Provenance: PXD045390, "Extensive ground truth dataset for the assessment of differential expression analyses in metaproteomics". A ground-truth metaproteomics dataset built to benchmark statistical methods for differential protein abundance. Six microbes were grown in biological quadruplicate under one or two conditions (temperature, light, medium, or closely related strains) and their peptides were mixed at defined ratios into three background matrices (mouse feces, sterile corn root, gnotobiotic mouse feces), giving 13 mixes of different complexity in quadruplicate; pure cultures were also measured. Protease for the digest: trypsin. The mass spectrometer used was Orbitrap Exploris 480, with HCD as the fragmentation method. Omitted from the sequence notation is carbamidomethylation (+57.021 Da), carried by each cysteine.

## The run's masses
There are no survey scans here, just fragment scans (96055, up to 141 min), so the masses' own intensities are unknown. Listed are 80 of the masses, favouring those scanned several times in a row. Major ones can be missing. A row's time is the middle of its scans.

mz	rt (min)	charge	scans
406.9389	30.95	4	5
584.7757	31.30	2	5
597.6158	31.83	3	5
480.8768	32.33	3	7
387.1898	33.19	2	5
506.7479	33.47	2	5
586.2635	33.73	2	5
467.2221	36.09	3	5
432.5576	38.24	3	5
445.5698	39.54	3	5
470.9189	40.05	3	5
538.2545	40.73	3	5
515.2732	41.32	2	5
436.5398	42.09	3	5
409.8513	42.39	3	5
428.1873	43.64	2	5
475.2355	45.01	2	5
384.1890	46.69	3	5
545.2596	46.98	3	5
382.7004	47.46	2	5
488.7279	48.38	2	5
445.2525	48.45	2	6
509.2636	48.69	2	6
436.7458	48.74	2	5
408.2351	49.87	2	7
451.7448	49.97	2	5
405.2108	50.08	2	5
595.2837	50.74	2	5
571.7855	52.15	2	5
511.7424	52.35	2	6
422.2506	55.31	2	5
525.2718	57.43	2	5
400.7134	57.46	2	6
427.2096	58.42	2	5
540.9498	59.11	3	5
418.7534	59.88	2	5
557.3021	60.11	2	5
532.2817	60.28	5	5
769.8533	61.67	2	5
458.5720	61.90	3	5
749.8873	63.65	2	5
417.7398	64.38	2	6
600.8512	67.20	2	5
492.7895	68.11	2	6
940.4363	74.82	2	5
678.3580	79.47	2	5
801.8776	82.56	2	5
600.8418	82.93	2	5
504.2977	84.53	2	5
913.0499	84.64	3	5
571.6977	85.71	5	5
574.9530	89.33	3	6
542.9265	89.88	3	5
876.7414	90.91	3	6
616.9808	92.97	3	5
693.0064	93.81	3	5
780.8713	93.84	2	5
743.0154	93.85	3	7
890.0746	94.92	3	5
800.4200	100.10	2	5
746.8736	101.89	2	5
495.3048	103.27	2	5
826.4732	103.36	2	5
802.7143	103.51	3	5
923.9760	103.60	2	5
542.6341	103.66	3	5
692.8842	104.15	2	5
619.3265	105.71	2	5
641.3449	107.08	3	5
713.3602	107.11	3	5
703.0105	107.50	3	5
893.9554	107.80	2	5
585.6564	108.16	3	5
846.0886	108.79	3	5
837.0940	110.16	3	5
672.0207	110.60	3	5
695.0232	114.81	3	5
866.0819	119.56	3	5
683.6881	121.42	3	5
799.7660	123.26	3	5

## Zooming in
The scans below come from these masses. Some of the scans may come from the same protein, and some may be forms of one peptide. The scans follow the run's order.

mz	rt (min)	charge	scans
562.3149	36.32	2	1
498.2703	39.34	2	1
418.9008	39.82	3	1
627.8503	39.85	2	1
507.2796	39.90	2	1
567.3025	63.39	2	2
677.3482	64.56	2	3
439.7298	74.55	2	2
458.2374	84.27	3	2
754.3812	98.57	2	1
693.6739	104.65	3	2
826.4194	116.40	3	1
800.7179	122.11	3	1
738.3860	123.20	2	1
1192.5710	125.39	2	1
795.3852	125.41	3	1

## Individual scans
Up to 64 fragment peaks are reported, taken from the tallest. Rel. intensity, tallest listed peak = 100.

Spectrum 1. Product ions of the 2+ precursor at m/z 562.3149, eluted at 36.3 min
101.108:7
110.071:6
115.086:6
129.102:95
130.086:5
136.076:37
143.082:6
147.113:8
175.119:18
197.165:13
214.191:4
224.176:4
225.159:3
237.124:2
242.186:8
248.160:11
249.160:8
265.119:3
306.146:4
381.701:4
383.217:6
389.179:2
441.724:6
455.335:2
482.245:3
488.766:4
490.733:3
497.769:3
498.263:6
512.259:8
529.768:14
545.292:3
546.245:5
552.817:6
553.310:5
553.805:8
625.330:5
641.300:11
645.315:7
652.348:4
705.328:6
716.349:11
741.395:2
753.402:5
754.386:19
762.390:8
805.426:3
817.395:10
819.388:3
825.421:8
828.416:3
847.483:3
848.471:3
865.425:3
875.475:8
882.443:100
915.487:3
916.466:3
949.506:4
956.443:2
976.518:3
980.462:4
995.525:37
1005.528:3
Fragment matches:
101.11	a1
110.07	immonium H
175.12	y1
214.19	a2
224.18	b2-H2O
225.16	b2-NH3
242.19	b2
383.22	y3
441.72	y8^2
498.26	y9^2
512.26	y4
553.31	precursor-H2O^2
553.81	precursor-NH3^2
641.30	y5
754.39	y6
825.42	y7
865.43	y8-NH3
882.44	y8
949.51	b9
995.53	y9
Match: KIGALEEAHR
Confidence: 99%
Source protein: C4-dicarboxylate transport transcriptional regulatory protein DctD (ntrX, Q1MGZ3, Rhizobium johnstonii)
Probable co-eluting peptide: AAYTAVM(ox)SHR, 2+, precursor 561.77. Ions: b2 143.08, b3 306.15, y4 546.25, y5 645.32, y6 716.35, y7 817.40, y8 980.46

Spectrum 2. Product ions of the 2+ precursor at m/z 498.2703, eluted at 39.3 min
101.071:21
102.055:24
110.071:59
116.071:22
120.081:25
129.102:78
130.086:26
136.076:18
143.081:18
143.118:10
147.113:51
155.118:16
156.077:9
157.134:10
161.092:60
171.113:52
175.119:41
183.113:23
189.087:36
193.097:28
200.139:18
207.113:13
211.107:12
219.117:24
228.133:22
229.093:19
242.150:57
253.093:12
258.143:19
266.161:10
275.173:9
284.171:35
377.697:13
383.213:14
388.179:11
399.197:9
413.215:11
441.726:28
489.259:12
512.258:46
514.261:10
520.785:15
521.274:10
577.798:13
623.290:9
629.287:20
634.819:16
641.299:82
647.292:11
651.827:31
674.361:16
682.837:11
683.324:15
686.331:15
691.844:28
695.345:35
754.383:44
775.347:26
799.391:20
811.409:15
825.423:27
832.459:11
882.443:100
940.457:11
Compared with scan 1, the neutral mass is about 128.09 Da lighter. Shared peaks include scan 1's y1, y3, y4, y5, y6, y7, y8 and y8^2.
Fragment matches:
102.06	immonium E
110.07	immonium H
143.12	a2
171.11	b2
175.12	y1
242.15	b3
377.70	y6^2
383.21	y3
413.22	y7^2
441.73	y8^2
489.26	precursor-H2O^2
512.26	y4
623.29	y5-H2O
641.30	y5
754.38	y6
825.42	y7
882.44	y8
Match: IGALEEAHR
Confidence: 90%
Source protein: C4-dicarboxylate transport transcriptional regulatory protein DctD (ntrX, Q1MGZ3, Rhizobium johnstonii)

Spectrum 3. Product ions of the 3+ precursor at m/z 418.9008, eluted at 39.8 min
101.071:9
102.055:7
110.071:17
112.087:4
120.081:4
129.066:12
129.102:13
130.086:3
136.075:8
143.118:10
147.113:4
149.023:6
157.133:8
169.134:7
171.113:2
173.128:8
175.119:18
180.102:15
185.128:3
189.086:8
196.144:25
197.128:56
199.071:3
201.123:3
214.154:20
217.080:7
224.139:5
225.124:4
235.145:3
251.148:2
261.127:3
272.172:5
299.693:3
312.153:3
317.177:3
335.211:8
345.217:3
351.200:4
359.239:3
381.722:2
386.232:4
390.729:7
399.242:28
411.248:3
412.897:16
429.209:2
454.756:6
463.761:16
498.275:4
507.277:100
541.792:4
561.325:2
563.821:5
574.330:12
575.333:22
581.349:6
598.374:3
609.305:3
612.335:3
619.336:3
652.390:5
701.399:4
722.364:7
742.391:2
Fragment matches:
101.07	a1
102.06	immonium E
112.09	immonium R-NH3
129.07	internal-AG
143.12	internal-GI-CO
171.11	internal-GI
173.13	internal-IS-CO
175.12	y1
189.09	internal-SE-CO
199.07	internal-SE-H2O
201.12	internal-IS
214.15	a2
217.08	internal-SE
224.14	b2-H2O
225.12	b2-NH3
272.17	y2
299.69	y5^2
312.15	b3-NH3
335.21	y6^2
390.73	y7-NH3^2
399.24	y7^2
411.25	y3-NH3
412.90	precursor-H2O^3
454.76	y8-H2O^2
463.76	y8^2
498.28	y9-H2O^2
507.28	y9^2
563.82	y10^2
581.35	y5-NH3
598.37	y5
652.39	y6-NH3
Match: QISEQAGIRPR
Confidence: 99%
Source protein: C4-dicarboxylate transport transcriptional regulatory protein DctD (ntrX, Q1MGZ3, Rhizobium johnstonii)

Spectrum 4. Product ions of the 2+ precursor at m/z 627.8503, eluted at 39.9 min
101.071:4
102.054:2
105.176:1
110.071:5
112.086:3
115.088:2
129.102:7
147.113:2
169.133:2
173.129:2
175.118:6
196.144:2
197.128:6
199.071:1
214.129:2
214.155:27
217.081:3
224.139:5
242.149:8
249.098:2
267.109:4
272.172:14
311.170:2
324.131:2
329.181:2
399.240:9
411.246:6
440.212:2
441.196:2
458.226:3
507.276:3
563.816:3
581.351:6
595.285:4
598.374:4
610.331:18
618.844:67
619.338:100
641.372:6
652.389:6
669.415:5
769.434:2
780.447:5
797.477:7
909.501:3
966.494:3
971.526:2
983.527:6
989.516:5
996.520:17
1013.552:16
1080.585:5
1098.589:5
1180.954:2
Same neutral mass as scan 3, at another charge and at about the same time. Recurring here: scan 3's y1, y2, y5, y7^2, y9^2 and y10^2.
Fragment matches:
101.07	a1
102.05	immonium E
112.09	immonium R-NH3
175.12	y1
199.07	internal-SE-H2O
214.16	a2
217.08	internal-SE
224.14	b2-H2O
242.15	b2
272.17	y2
311.17	b3-H2O
329.18	b3
399.24	y7^2
411.25	y3-NH3
440.21	b4-H2O
441.20	b4-NH3
458.23	b4
507.28	y9^2
563.82	y10^2
581.35	y5-NH3
598.37	y5
618.84	precursor-H2O^2
619.34	precursor-NH3^2
652.39	y6-NH3
669.42	y6
780.45	y7-NH3
797.48	y7
909.50	y8-NH3
966.49	b9-NH3
983.53	b9
996.52	y9-NH3
1013.55	y9
1080.59	b10
Match: QISEQAGIRPR
Confidence: 99%
Source protein: C4-dicarboxylate transport transcriptional regulatory protein DctD (ntrX, Q1MGZ3, Rhizobium johnstonii)

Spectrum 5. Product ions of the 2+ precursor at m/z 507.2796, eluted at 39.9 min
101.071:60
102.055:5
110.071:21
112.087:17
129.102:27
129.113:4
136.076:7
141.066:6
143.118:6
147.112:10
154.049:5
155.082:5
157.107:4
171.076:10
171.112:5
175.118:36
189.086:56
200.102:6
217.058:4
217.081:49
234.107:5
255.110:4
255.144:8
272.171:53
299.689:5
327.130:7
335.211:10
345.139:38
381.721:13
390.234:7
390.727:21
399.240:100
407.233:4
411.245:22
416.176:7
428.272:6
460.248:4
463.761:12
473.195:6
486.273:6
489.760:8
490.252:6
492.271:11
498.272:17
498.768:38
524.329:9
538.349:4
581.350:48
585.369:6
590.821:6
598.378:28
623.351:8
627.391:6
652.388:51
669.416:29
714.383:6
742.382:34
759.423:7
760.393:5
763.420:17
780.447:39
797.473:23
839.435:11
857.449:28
Against scan 3, this peptide measures about 241.14 Da lighter. Shared peaks include scan 3's y1, y2, y5, y5^2, y6^2, y7^2 and y8^2.
Fragment matches:
101.07	immonium Q
102.06	immonium E
112.09	immonium R-NH3
129.11	immonium R
143.12	internal-GI-CO
157.11	y1-H2O
171.11	internal-GI
175.12	y1
189.09	a2
200.10	internal-QA
217.08	b2
255.14	y2-NH3
272.17	y2
299.69	y5^2
327.13	b3-H2O
335.21	y6^2
345.14	b3
390.73	y7-NH3^2
399.24	y7^2
411.25	y3-NH3
416.18	b4
428.27	y3
463.76	y8^2
473.20	b5
498.27	precursor-H2O^2
498.77	precursor-NH3^2
524.33	y4-NH3
581.35	y5-NH3
598.38	y5
652.39	y6-NH3
669.42	y6
742.38	b7
780.45	y7-NH3
797.47	y7
839.44	b8
Match: SEQAGIRPR
Confidence: 99%
Source protein: C4-dicarboxylate transport transcriptional regulatory protein DctD (ntrX, Q1MGZ3, Rhizobium johnstonii)

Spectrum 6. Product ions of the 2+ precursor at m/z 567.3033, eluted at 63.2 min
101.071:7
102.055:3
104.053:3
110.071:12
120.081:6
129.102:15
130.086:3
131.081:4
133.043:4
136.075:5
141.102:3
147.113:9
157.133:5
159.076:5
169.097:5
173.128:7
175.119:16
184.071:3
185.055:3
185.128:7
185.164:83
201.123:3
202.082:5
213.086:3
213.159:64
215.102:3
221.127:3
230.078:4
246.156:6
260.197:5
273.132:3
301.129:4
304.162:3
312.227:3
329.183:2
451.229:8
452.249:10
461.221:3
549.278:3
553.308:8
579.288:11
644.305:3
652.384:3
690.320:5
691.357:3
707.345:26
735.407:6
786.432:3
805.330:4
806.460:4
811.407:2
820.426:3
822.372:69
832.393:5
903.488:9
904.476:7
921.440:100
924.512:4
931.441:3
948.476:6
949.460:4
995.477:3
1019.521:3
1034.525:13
Fragment matches:
101.07	immonium Q
102.06	immonium E
120.08	immonium F
175.12	y1
185.16	a2
213.16	b2
215.10	internal-VD
304.16	y2
312.23	b3
451.23	y3
461.22	y7^2
579.29	y4
690.32	y5-NH3
707.35	y5
822.37	y6
921.44	y7
1034.53	y8
Match: VLVDQQFER
Confidence: 99%
Source protein: C4-dicarboxylate transport transcriptional regulatory protein DctD (ntrX, Q1MGZ3, Rhizobium johnstonii)

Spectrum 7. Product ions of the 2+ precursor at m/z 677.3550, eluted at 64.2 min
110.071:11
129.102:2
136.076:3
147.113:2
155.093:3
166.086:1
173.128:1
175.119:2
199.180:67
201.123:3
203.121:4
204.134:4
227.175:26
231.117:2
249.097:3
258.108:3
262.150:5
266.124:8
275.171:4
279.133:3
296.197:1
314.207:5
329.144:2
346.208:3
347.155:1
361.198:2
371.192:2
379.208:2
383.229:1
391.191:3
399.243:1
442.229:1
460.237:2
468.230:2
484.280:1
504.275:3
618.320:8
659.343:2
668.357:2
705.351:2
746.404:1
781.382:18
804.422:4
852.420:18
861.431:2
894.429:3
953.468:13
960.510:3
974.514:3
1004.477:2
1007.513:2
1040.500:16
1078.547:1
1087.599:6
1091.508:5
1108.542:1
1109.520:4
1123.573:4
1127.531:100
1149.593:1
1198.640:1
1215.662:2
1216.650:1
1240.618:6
Fragment matches:
136.08	immonium Y
173.13	internal-IS-CO
175.12	y1
199.18	a2
201.12	internal-IS
227.18	b2
262.15	y2
296.20	b3-H2O
314.21	b3
347.16	internal-SSTA
383.23	b4-H2O
391.19	y3
468.23	y8-H2O^2
484.28	b5-H2O
504.28	y4
618.32	y5
781.38	y6
852.42	y7
953.47	y8
1040.50	y9
1109.52	y10-H2O
1127.53	y10
1240.62	y11
Match: IISSTAYNLESR
Confidence: 99%
Source protein: C4-dicarboxylate transport transcriptional regulatory protein DctD (ntrX, Q1MGZ3, Rhizobium johnstonii)
Probable co-eluting peptide: HQLLDDTALAAGK, 2+, precursor 676.86. Ions: y1 147.11, y2 204.13, b2 266.12, y3 275.17, y4 346.21, b3 379.21, y8 746.40, y9 861.43, b8 894.43, y10 974.51, b9 1007.51, b10 1078.55, y11 1087.60, b11 1149.59, y12 1215.66

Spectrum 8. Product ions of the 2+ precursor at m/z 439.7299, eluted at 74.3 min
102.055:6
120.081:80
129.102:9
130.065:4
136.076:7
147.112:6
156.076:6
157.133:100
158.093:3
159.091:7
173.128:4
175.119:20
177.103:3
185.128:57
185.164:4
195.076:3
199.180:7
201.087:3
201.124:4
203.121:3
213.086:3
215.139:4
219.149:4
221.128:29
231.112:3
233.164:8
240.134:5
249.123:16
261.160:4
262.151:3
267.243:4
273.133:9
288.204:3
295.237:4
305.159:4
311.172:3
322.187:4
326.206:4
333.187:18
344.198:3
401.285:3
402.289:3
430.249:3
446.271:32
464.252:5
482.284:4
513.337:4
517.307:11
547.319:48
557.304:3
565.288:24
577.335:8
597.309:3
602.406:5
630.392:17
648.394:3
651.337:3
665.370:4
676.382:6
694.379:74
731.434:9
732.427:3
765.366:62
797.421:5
Fragment matches:
102.06	immonium E
120.08	immonium F
157.13	a2
158.09	y1-NH3
159.09	immonium W
175.12	y1
185.13	b2
201.09	internal-AE
305.16	y2-NH3
322.19	y2
565.29	y4
765.37	y6
Match: IAEGWFR
Confidence: 95%
Source protein: C4-dicarboxylate transport transcriptional regulatory protein DctD (ntrX, Q1MGZ3, Rhizobium johnstonii)

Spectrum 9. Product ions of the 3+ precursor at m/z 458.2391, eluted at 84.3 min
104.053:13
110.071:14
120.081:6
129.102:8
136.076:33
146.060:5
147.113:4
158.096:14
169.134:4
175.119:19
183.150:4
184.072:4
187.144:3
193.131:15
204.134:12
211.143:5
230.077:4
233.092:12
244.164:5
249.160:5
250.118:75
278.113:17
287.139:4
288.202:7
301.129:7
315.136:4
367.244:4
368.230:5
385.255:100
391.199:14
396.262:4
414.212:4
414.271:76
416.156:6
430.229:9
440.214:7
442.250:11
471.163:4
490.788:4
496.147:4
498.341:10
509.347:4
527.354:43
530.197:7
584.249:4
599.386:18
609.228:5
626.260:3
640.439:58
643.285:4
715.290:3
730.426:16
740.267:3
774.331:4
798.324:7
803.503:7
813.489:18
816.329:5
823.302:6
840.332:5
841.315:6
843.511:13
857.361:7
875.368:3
Fragment matches:
104.05	immonium M
110.07	immonium H
136.08	immonium Y
175.12	y1
193.13	y3^2
230.08	b2
288.20	y2
367.24	y3-H2O
368.23	y3-NH3
385.26	y3
414.21	internal-YHI
416.16	internal-DYH
490.79	y8^2
498.34	y4
530.20	b4
599.39	y5
626.26	b5-NH3
643.29	b5
730.43	y6
843.51	y7
857.36	b7-H2O
875.37	b7
Match: NDYHIMTLPLR
Confidence: 99%
Source protein: C4-dicarboxylate transport transcriptional regulatory protein DctD (ntrX, Q1MGZ3, Rhizobium johnstonii)

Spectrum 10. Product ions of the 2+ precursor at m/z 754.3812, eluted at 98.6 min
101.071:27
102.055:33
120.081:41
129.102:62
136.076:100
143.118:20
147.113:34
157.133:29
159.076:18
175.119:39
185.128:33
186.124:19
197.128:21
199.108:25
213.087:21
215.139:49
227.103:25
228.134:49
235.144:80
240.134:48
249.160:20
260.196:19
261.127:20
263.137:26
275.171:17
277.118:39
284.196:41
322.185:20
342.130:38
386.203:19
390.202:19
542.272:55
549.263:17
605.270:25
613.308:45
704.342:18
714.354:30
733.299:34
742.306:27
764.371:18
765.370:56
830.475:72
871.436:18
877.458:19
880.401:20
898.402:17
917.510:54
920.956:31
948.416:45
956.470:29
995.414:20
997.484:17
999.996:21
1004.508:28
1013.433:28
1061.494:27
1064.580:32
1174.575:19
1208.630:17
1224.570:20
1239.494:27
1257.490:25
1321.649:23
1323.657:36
Fragment matches:
102.06	immonium E
136.08	immonium Y
143.12	a2
175.12	y1
284.20	b3
605.27	y5
704.34	y6
948.42	y8
1061.49	y9
1224.57	y10
Match: GILYLDEVGEM(ox)PR
Confidence: 90%
Source protein: C4-dicarboxylate transport transcriptional regulatory protein DctD (ntrX, Q1MGZ3, Rhizobium johnstonii)
Probable co-eluting peptide: IADGSFSPFTGPIAK, 2+, precursor 754.39. Ions: y1 147.11, b2 185.13, y8 830.48, y9 917.51, y10 1064.58, y12 1208.63, y13 1323.66

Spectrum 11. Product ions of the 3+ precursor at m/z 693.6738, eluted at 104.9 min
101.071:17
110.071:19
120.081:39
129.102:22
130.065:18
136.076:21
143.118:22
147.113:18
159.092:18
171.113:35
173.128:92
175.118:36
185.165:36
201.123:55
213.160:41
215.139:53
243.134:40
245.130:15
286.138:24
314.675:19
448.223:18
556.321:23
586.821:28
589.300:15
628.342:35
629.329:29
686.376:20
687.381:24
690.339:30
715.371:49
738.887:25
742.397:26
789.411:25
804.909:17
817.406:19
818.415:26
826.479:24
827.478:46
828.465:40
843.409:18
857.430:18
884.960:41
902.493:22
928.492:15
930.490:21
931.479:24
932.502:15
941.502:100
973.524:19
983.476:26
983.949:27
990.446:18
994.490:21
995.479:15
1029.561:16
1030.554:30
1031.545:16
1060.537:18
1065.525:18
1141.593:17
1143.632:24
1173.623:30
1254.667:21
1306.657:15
Fragment matches:
101.07	immonium Q
110.07	immonium H
143.12	a2
159.09	immonium W
171.11	b2
175.12	y1
286.14	b3
556.32	y5
738.89	y13^2
742.40	y6
857.43	y7
983.48	y18^2
994.49	y8
1065.53	y9
1306.66	y11
Match: IGDDAMAVLQAHDWPGNIR
Confidence: 99%
Source protein: C4-dicarboxylate transport transcriptional regulatory protein DctD (ntrX, Q1MGZ3, Rhizobium johnstonii)

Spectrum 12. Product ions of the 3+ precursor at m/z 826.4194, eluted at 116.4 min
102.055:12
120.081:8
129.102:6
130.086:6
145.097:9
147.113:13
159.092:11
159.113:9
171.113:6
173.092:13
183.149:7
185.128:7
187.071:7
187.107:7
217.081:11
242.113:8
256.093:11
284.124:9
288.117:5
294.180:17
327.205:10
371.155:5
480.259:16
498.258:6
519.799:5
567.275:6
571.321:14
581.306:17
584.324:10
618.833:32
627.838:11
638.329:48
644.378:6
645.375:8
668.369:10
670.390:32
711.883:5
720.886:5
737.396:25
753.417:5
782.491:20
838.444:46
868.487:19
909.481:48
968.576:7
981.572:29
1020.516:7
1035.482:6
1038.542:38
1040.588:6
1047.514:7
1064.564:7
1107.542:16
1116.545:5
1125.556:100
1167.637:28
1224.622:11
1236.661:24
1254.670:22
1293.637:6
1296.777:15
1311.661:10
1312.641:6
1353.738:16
Fragment matches:
159.09	immonium W
171.11	b2
618.83	y10-H2O^2
627.84	y10^2
1038.54	y18^2
1236.66	y10-H2O
1254.67	y10
Match: IGDDAMAVLQAHDWPGNIRQLR selected as M+1
Confidence: 50%
Source protein: C4-dicarboxylate transport transcriptional regulatory protein DctD (ntrX, Q1MGZ3, Rhizobium johnstonii), if the peptide is right

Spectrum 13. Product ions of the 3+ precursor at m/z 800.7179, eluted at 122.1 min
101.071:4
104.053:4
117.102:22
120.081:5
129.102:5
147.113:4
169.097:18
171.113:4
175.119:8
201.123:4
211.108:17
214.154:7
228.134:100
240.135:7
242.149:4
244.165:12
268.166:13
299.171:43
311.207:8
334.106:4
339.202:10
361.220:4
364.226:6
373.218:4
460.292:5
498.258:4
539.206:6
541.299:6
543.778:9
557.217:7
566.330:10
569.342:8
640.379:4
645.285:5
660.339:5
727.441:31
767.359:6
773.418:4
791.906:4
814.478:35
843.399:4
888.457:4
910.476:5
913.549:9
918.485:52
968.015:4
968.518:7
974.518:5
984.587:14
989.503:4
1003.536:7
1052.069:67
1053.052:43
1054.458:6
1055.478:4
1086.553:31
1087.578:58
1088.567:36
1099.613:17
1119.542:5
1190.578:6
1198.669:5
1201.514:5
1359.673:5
Fragment matches:
104.05	immonium M
129.10	y1-H2O
147.11	y1
244.17	y2
539.21	b6-H2O
543.78	y10^2
557.22	b6
660.34	y6
767.36	b8
773.42	y7
888.46	y8
989.50	y9
1054.46	b11
1086.55	y10
1201.51	b12
Match: TDGPDAPITADM(ox)LPTDLGDMLPK
Confidence: 90%
Source protein: C4-dicarboxylate transport transcriptional regulatory protein DctD (ntrX, Q1MGZ3, Rhizobium johnstonii)

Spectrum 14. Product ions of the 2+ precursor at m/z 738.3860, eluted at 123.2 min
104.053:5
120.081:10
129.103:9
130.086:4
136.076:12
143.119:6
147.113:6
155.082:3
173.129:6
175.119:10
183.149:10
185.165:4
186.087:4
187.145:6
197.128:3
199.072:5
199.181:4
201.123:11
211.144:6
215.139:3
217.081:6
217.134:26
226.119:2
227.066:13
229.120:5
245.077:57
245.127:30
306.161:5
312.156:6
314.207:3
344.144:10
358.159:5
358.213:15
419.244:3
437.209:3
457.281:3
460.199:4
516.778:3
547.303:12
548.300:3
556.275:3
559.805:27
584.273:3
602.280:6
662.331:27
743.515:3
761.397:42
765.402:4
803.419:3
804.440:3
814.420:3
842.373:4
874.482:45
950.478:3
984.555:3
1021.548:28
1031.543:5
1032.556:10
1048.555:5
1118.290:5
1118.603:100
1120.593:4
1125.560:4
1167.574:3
Fragment matches:
104.05	immonium M
120.08	immonium F
175.12	y1
183.15	internal-IP-CO
201.12	internal-DI-CO
211.14	internal-IP
217.08	a2
217.13	internal-PF-CO
227.07	b2-H2O
229.12	internal-DI
245.08	b2
245.13	internal-PF
306.16	y2
358.16	b3
358.21	internal-IPF
419.24	y3
457.28	internal-PFLV
547.30	y4
559.81	y9^2
584.27	b5-H2O
602.28	b5
662.33	y5
761.40	y6
874.48	y7
1021.55	y8
1118.60	y9
Match: EDIPFLVDQLMR
Confidence: 99%
Source protein: C4-dicarboxylate transport transcriptional regulatory protein DctD (ntrX, Q1MGZ3, Rhizobium johnstonii)

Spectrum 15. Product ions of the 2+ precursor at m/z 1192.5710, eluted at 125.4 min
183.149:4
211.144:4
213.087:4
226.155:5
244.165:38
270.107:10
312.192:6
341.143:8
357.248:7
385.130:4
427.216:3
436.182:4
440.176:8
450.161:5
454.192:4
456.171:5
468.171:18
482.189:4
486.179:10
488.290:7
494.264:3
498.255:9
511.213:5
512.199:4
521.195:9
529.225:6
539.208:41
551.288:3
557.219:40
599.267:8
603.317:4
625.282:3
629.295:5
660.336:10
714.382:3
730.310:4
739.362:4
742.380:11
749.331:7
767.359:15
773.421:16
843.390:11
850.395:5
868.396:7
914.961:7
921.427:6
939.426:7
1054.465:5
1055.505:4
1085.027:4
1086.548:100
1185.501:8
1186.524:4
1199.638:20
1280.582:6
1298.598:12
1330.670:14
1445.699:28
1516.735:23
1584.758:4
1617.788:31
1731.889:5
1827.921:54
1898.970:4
Relative to scan 13, this peptide measures about 16.00 Da lighter. Recurring here: scan 13's b6, b8, b11, y2, y6, y7 and y10. Shifted by that mass: that scan's b12 to 1185.50.
Fragment matches:
183.15	internal-PI-CO
211.14	internal-PI
213.09	internal-PD
226.16	y2-H2O
244.17	y2
270.11	internal-DGP
312.19	internal-PIT
341.14	internal-GPDA
357.25	y3
427.22	internal-LPTD
468.17	b5-H2O
486.18	b5
488.29	y4
498.26	internal-PITAD
529.23	a6
539.21	b6-H2O
557.22	b6
599.27	internal-PTDLGD
603.32	y5
629.30	internal-PITADM
660.34	y6
739.36	a8
767.36	b8
773.42	y7
850.40	b9-H2O
868.40	b9
921.43	b10-H2O
1054.47	b11
1086.55	y10
1185.50	b12
1199.64	y11
1280.58	b13-H2O
1298.60	b13
1330.67	y12
1445.70	y13
1516.74	y14
1617.79	y15
1827.92	y17
1898.97	y18
Match: TDGPDAPITADMLPTDLGDMLPK
Confidence: 99%
Source protein: C4-dicarboxylate transport transcriptional regulatory protein DctD (ntrX, Q1MGZ3, Rhizobium johnstonii)

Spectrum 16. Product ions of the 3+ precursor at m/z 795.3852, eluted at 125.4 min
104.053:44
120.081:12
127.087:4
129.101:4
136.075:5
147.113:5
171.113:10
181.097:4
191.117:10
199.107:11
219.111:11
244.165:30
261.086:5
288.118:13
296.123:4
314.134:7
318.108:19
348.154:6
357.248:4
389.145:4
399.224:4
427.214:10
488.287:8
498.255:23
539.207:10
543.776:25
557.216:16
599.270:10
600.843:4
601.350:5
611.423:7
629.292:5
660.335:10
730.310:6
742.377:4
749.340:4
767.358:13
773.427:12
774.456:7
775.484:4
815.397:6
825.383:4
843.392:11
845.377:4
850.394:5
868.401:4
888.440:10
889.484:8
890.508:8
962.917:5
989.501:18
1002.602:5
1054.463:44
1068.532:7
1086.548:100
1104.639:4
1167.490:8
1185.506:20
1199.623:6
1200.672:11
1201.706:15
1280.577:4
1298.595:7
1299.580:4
Same neutral mass as scan 15, in a different charge state and at about the same time. Recurring here: that scan's b13, y2, y3, y4, y6, y7, y10 and y11.
Fragment matches:
104.05	immonium M
129.10	y1-H2O
147.11	y1
171.11	internal-LG
181.10	internal-PT-H2O
199.11	internal-PT
244.17	y2
288.12	internal-TAD
296.12	internal-PTD-H2O
314.13	internal-PTD
318.11	internal-ADM
357.25	y3
427.21	internal-LPTD
488.29	y4
498.26	internal-PITAD
539.21	b6-H2O
543.78	y10^2
557.22	b6
629.29	internal-PITADM
660.34	y6
749.34	b8-H2O
767.36	b8
773.43	y7
850.39	b9-H2O
868.40	b9
888.44	y8
989.50	y9
1054.46	b11
1068.53	y10-H2O
1086.55	y10
1167.49	b12-H2O
1185.51	b12
1199.62	y11
1280.58	b13-H2O
1298.60	b13
Match: TDGPDAPITADMLPTDLGDMLPK
Confidence: 99%
Source protein: C4-dicarboxylate transport transcriptional regulatory protein DctD (ntrX, Q1MGZ3, Rhizobium johnstonii)

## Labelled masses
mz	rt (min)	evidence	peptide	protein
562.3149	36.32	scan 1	KIGALEEAHR	ntrX
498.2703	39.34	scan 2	IGALEEAHR	ntrX
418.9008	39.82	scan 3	QISEQAGIRPR	ntrX
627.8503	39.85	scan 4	QISEQAGIRPR	ntrX
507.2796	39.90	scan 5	SEQAGIRPR	ntrX
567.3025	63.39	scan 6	VLVDQQFER	ntrX
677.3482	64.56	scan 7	IISSTAYNLESR	ntrX
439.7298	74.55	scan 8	IAEGWFR	ntrX
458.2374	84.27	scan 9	NDYHIMTLPLR	ntrX
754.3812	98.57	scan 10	GILYLDEVGEM(ox)PR	ntrX
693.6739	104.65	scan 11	IGDDAMAVLQAHDWPGNIR	ntrX
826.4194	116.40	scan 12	IGDDAMAVLQAHDWPGNIRQLR selected as M+1 (uncertain)	ntrX, if the peptide is right
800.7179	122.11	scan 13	TDGPDAPITADM(ox)LPTDLGDMLPK	ntrX
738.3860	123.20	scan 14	EDIPFLVDQLMR	ntrX
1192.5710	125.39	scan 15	TDGPDAPITADMLPTDLGDMLPK	ntrX
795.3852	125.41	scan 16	TDGPDAPITADMLPTDLGDMLPK	ntrX

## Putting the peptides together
- Scans 1, 2, 3, 4, 5, 6, 7, 8, 9, 10, 11, 13, 14, 15 and 16: 12 peptides of C4-dicarboxylate transport transcriptional regulatory protein DctD (ntrX, Q1MGZ3, Rhizobium johnstonii). These scans cover residues 223-245, 254-262, 275-293, 315-337, 339-357, 372-394 and 399-409 of its 454 residues. Scan 12 may belong here too.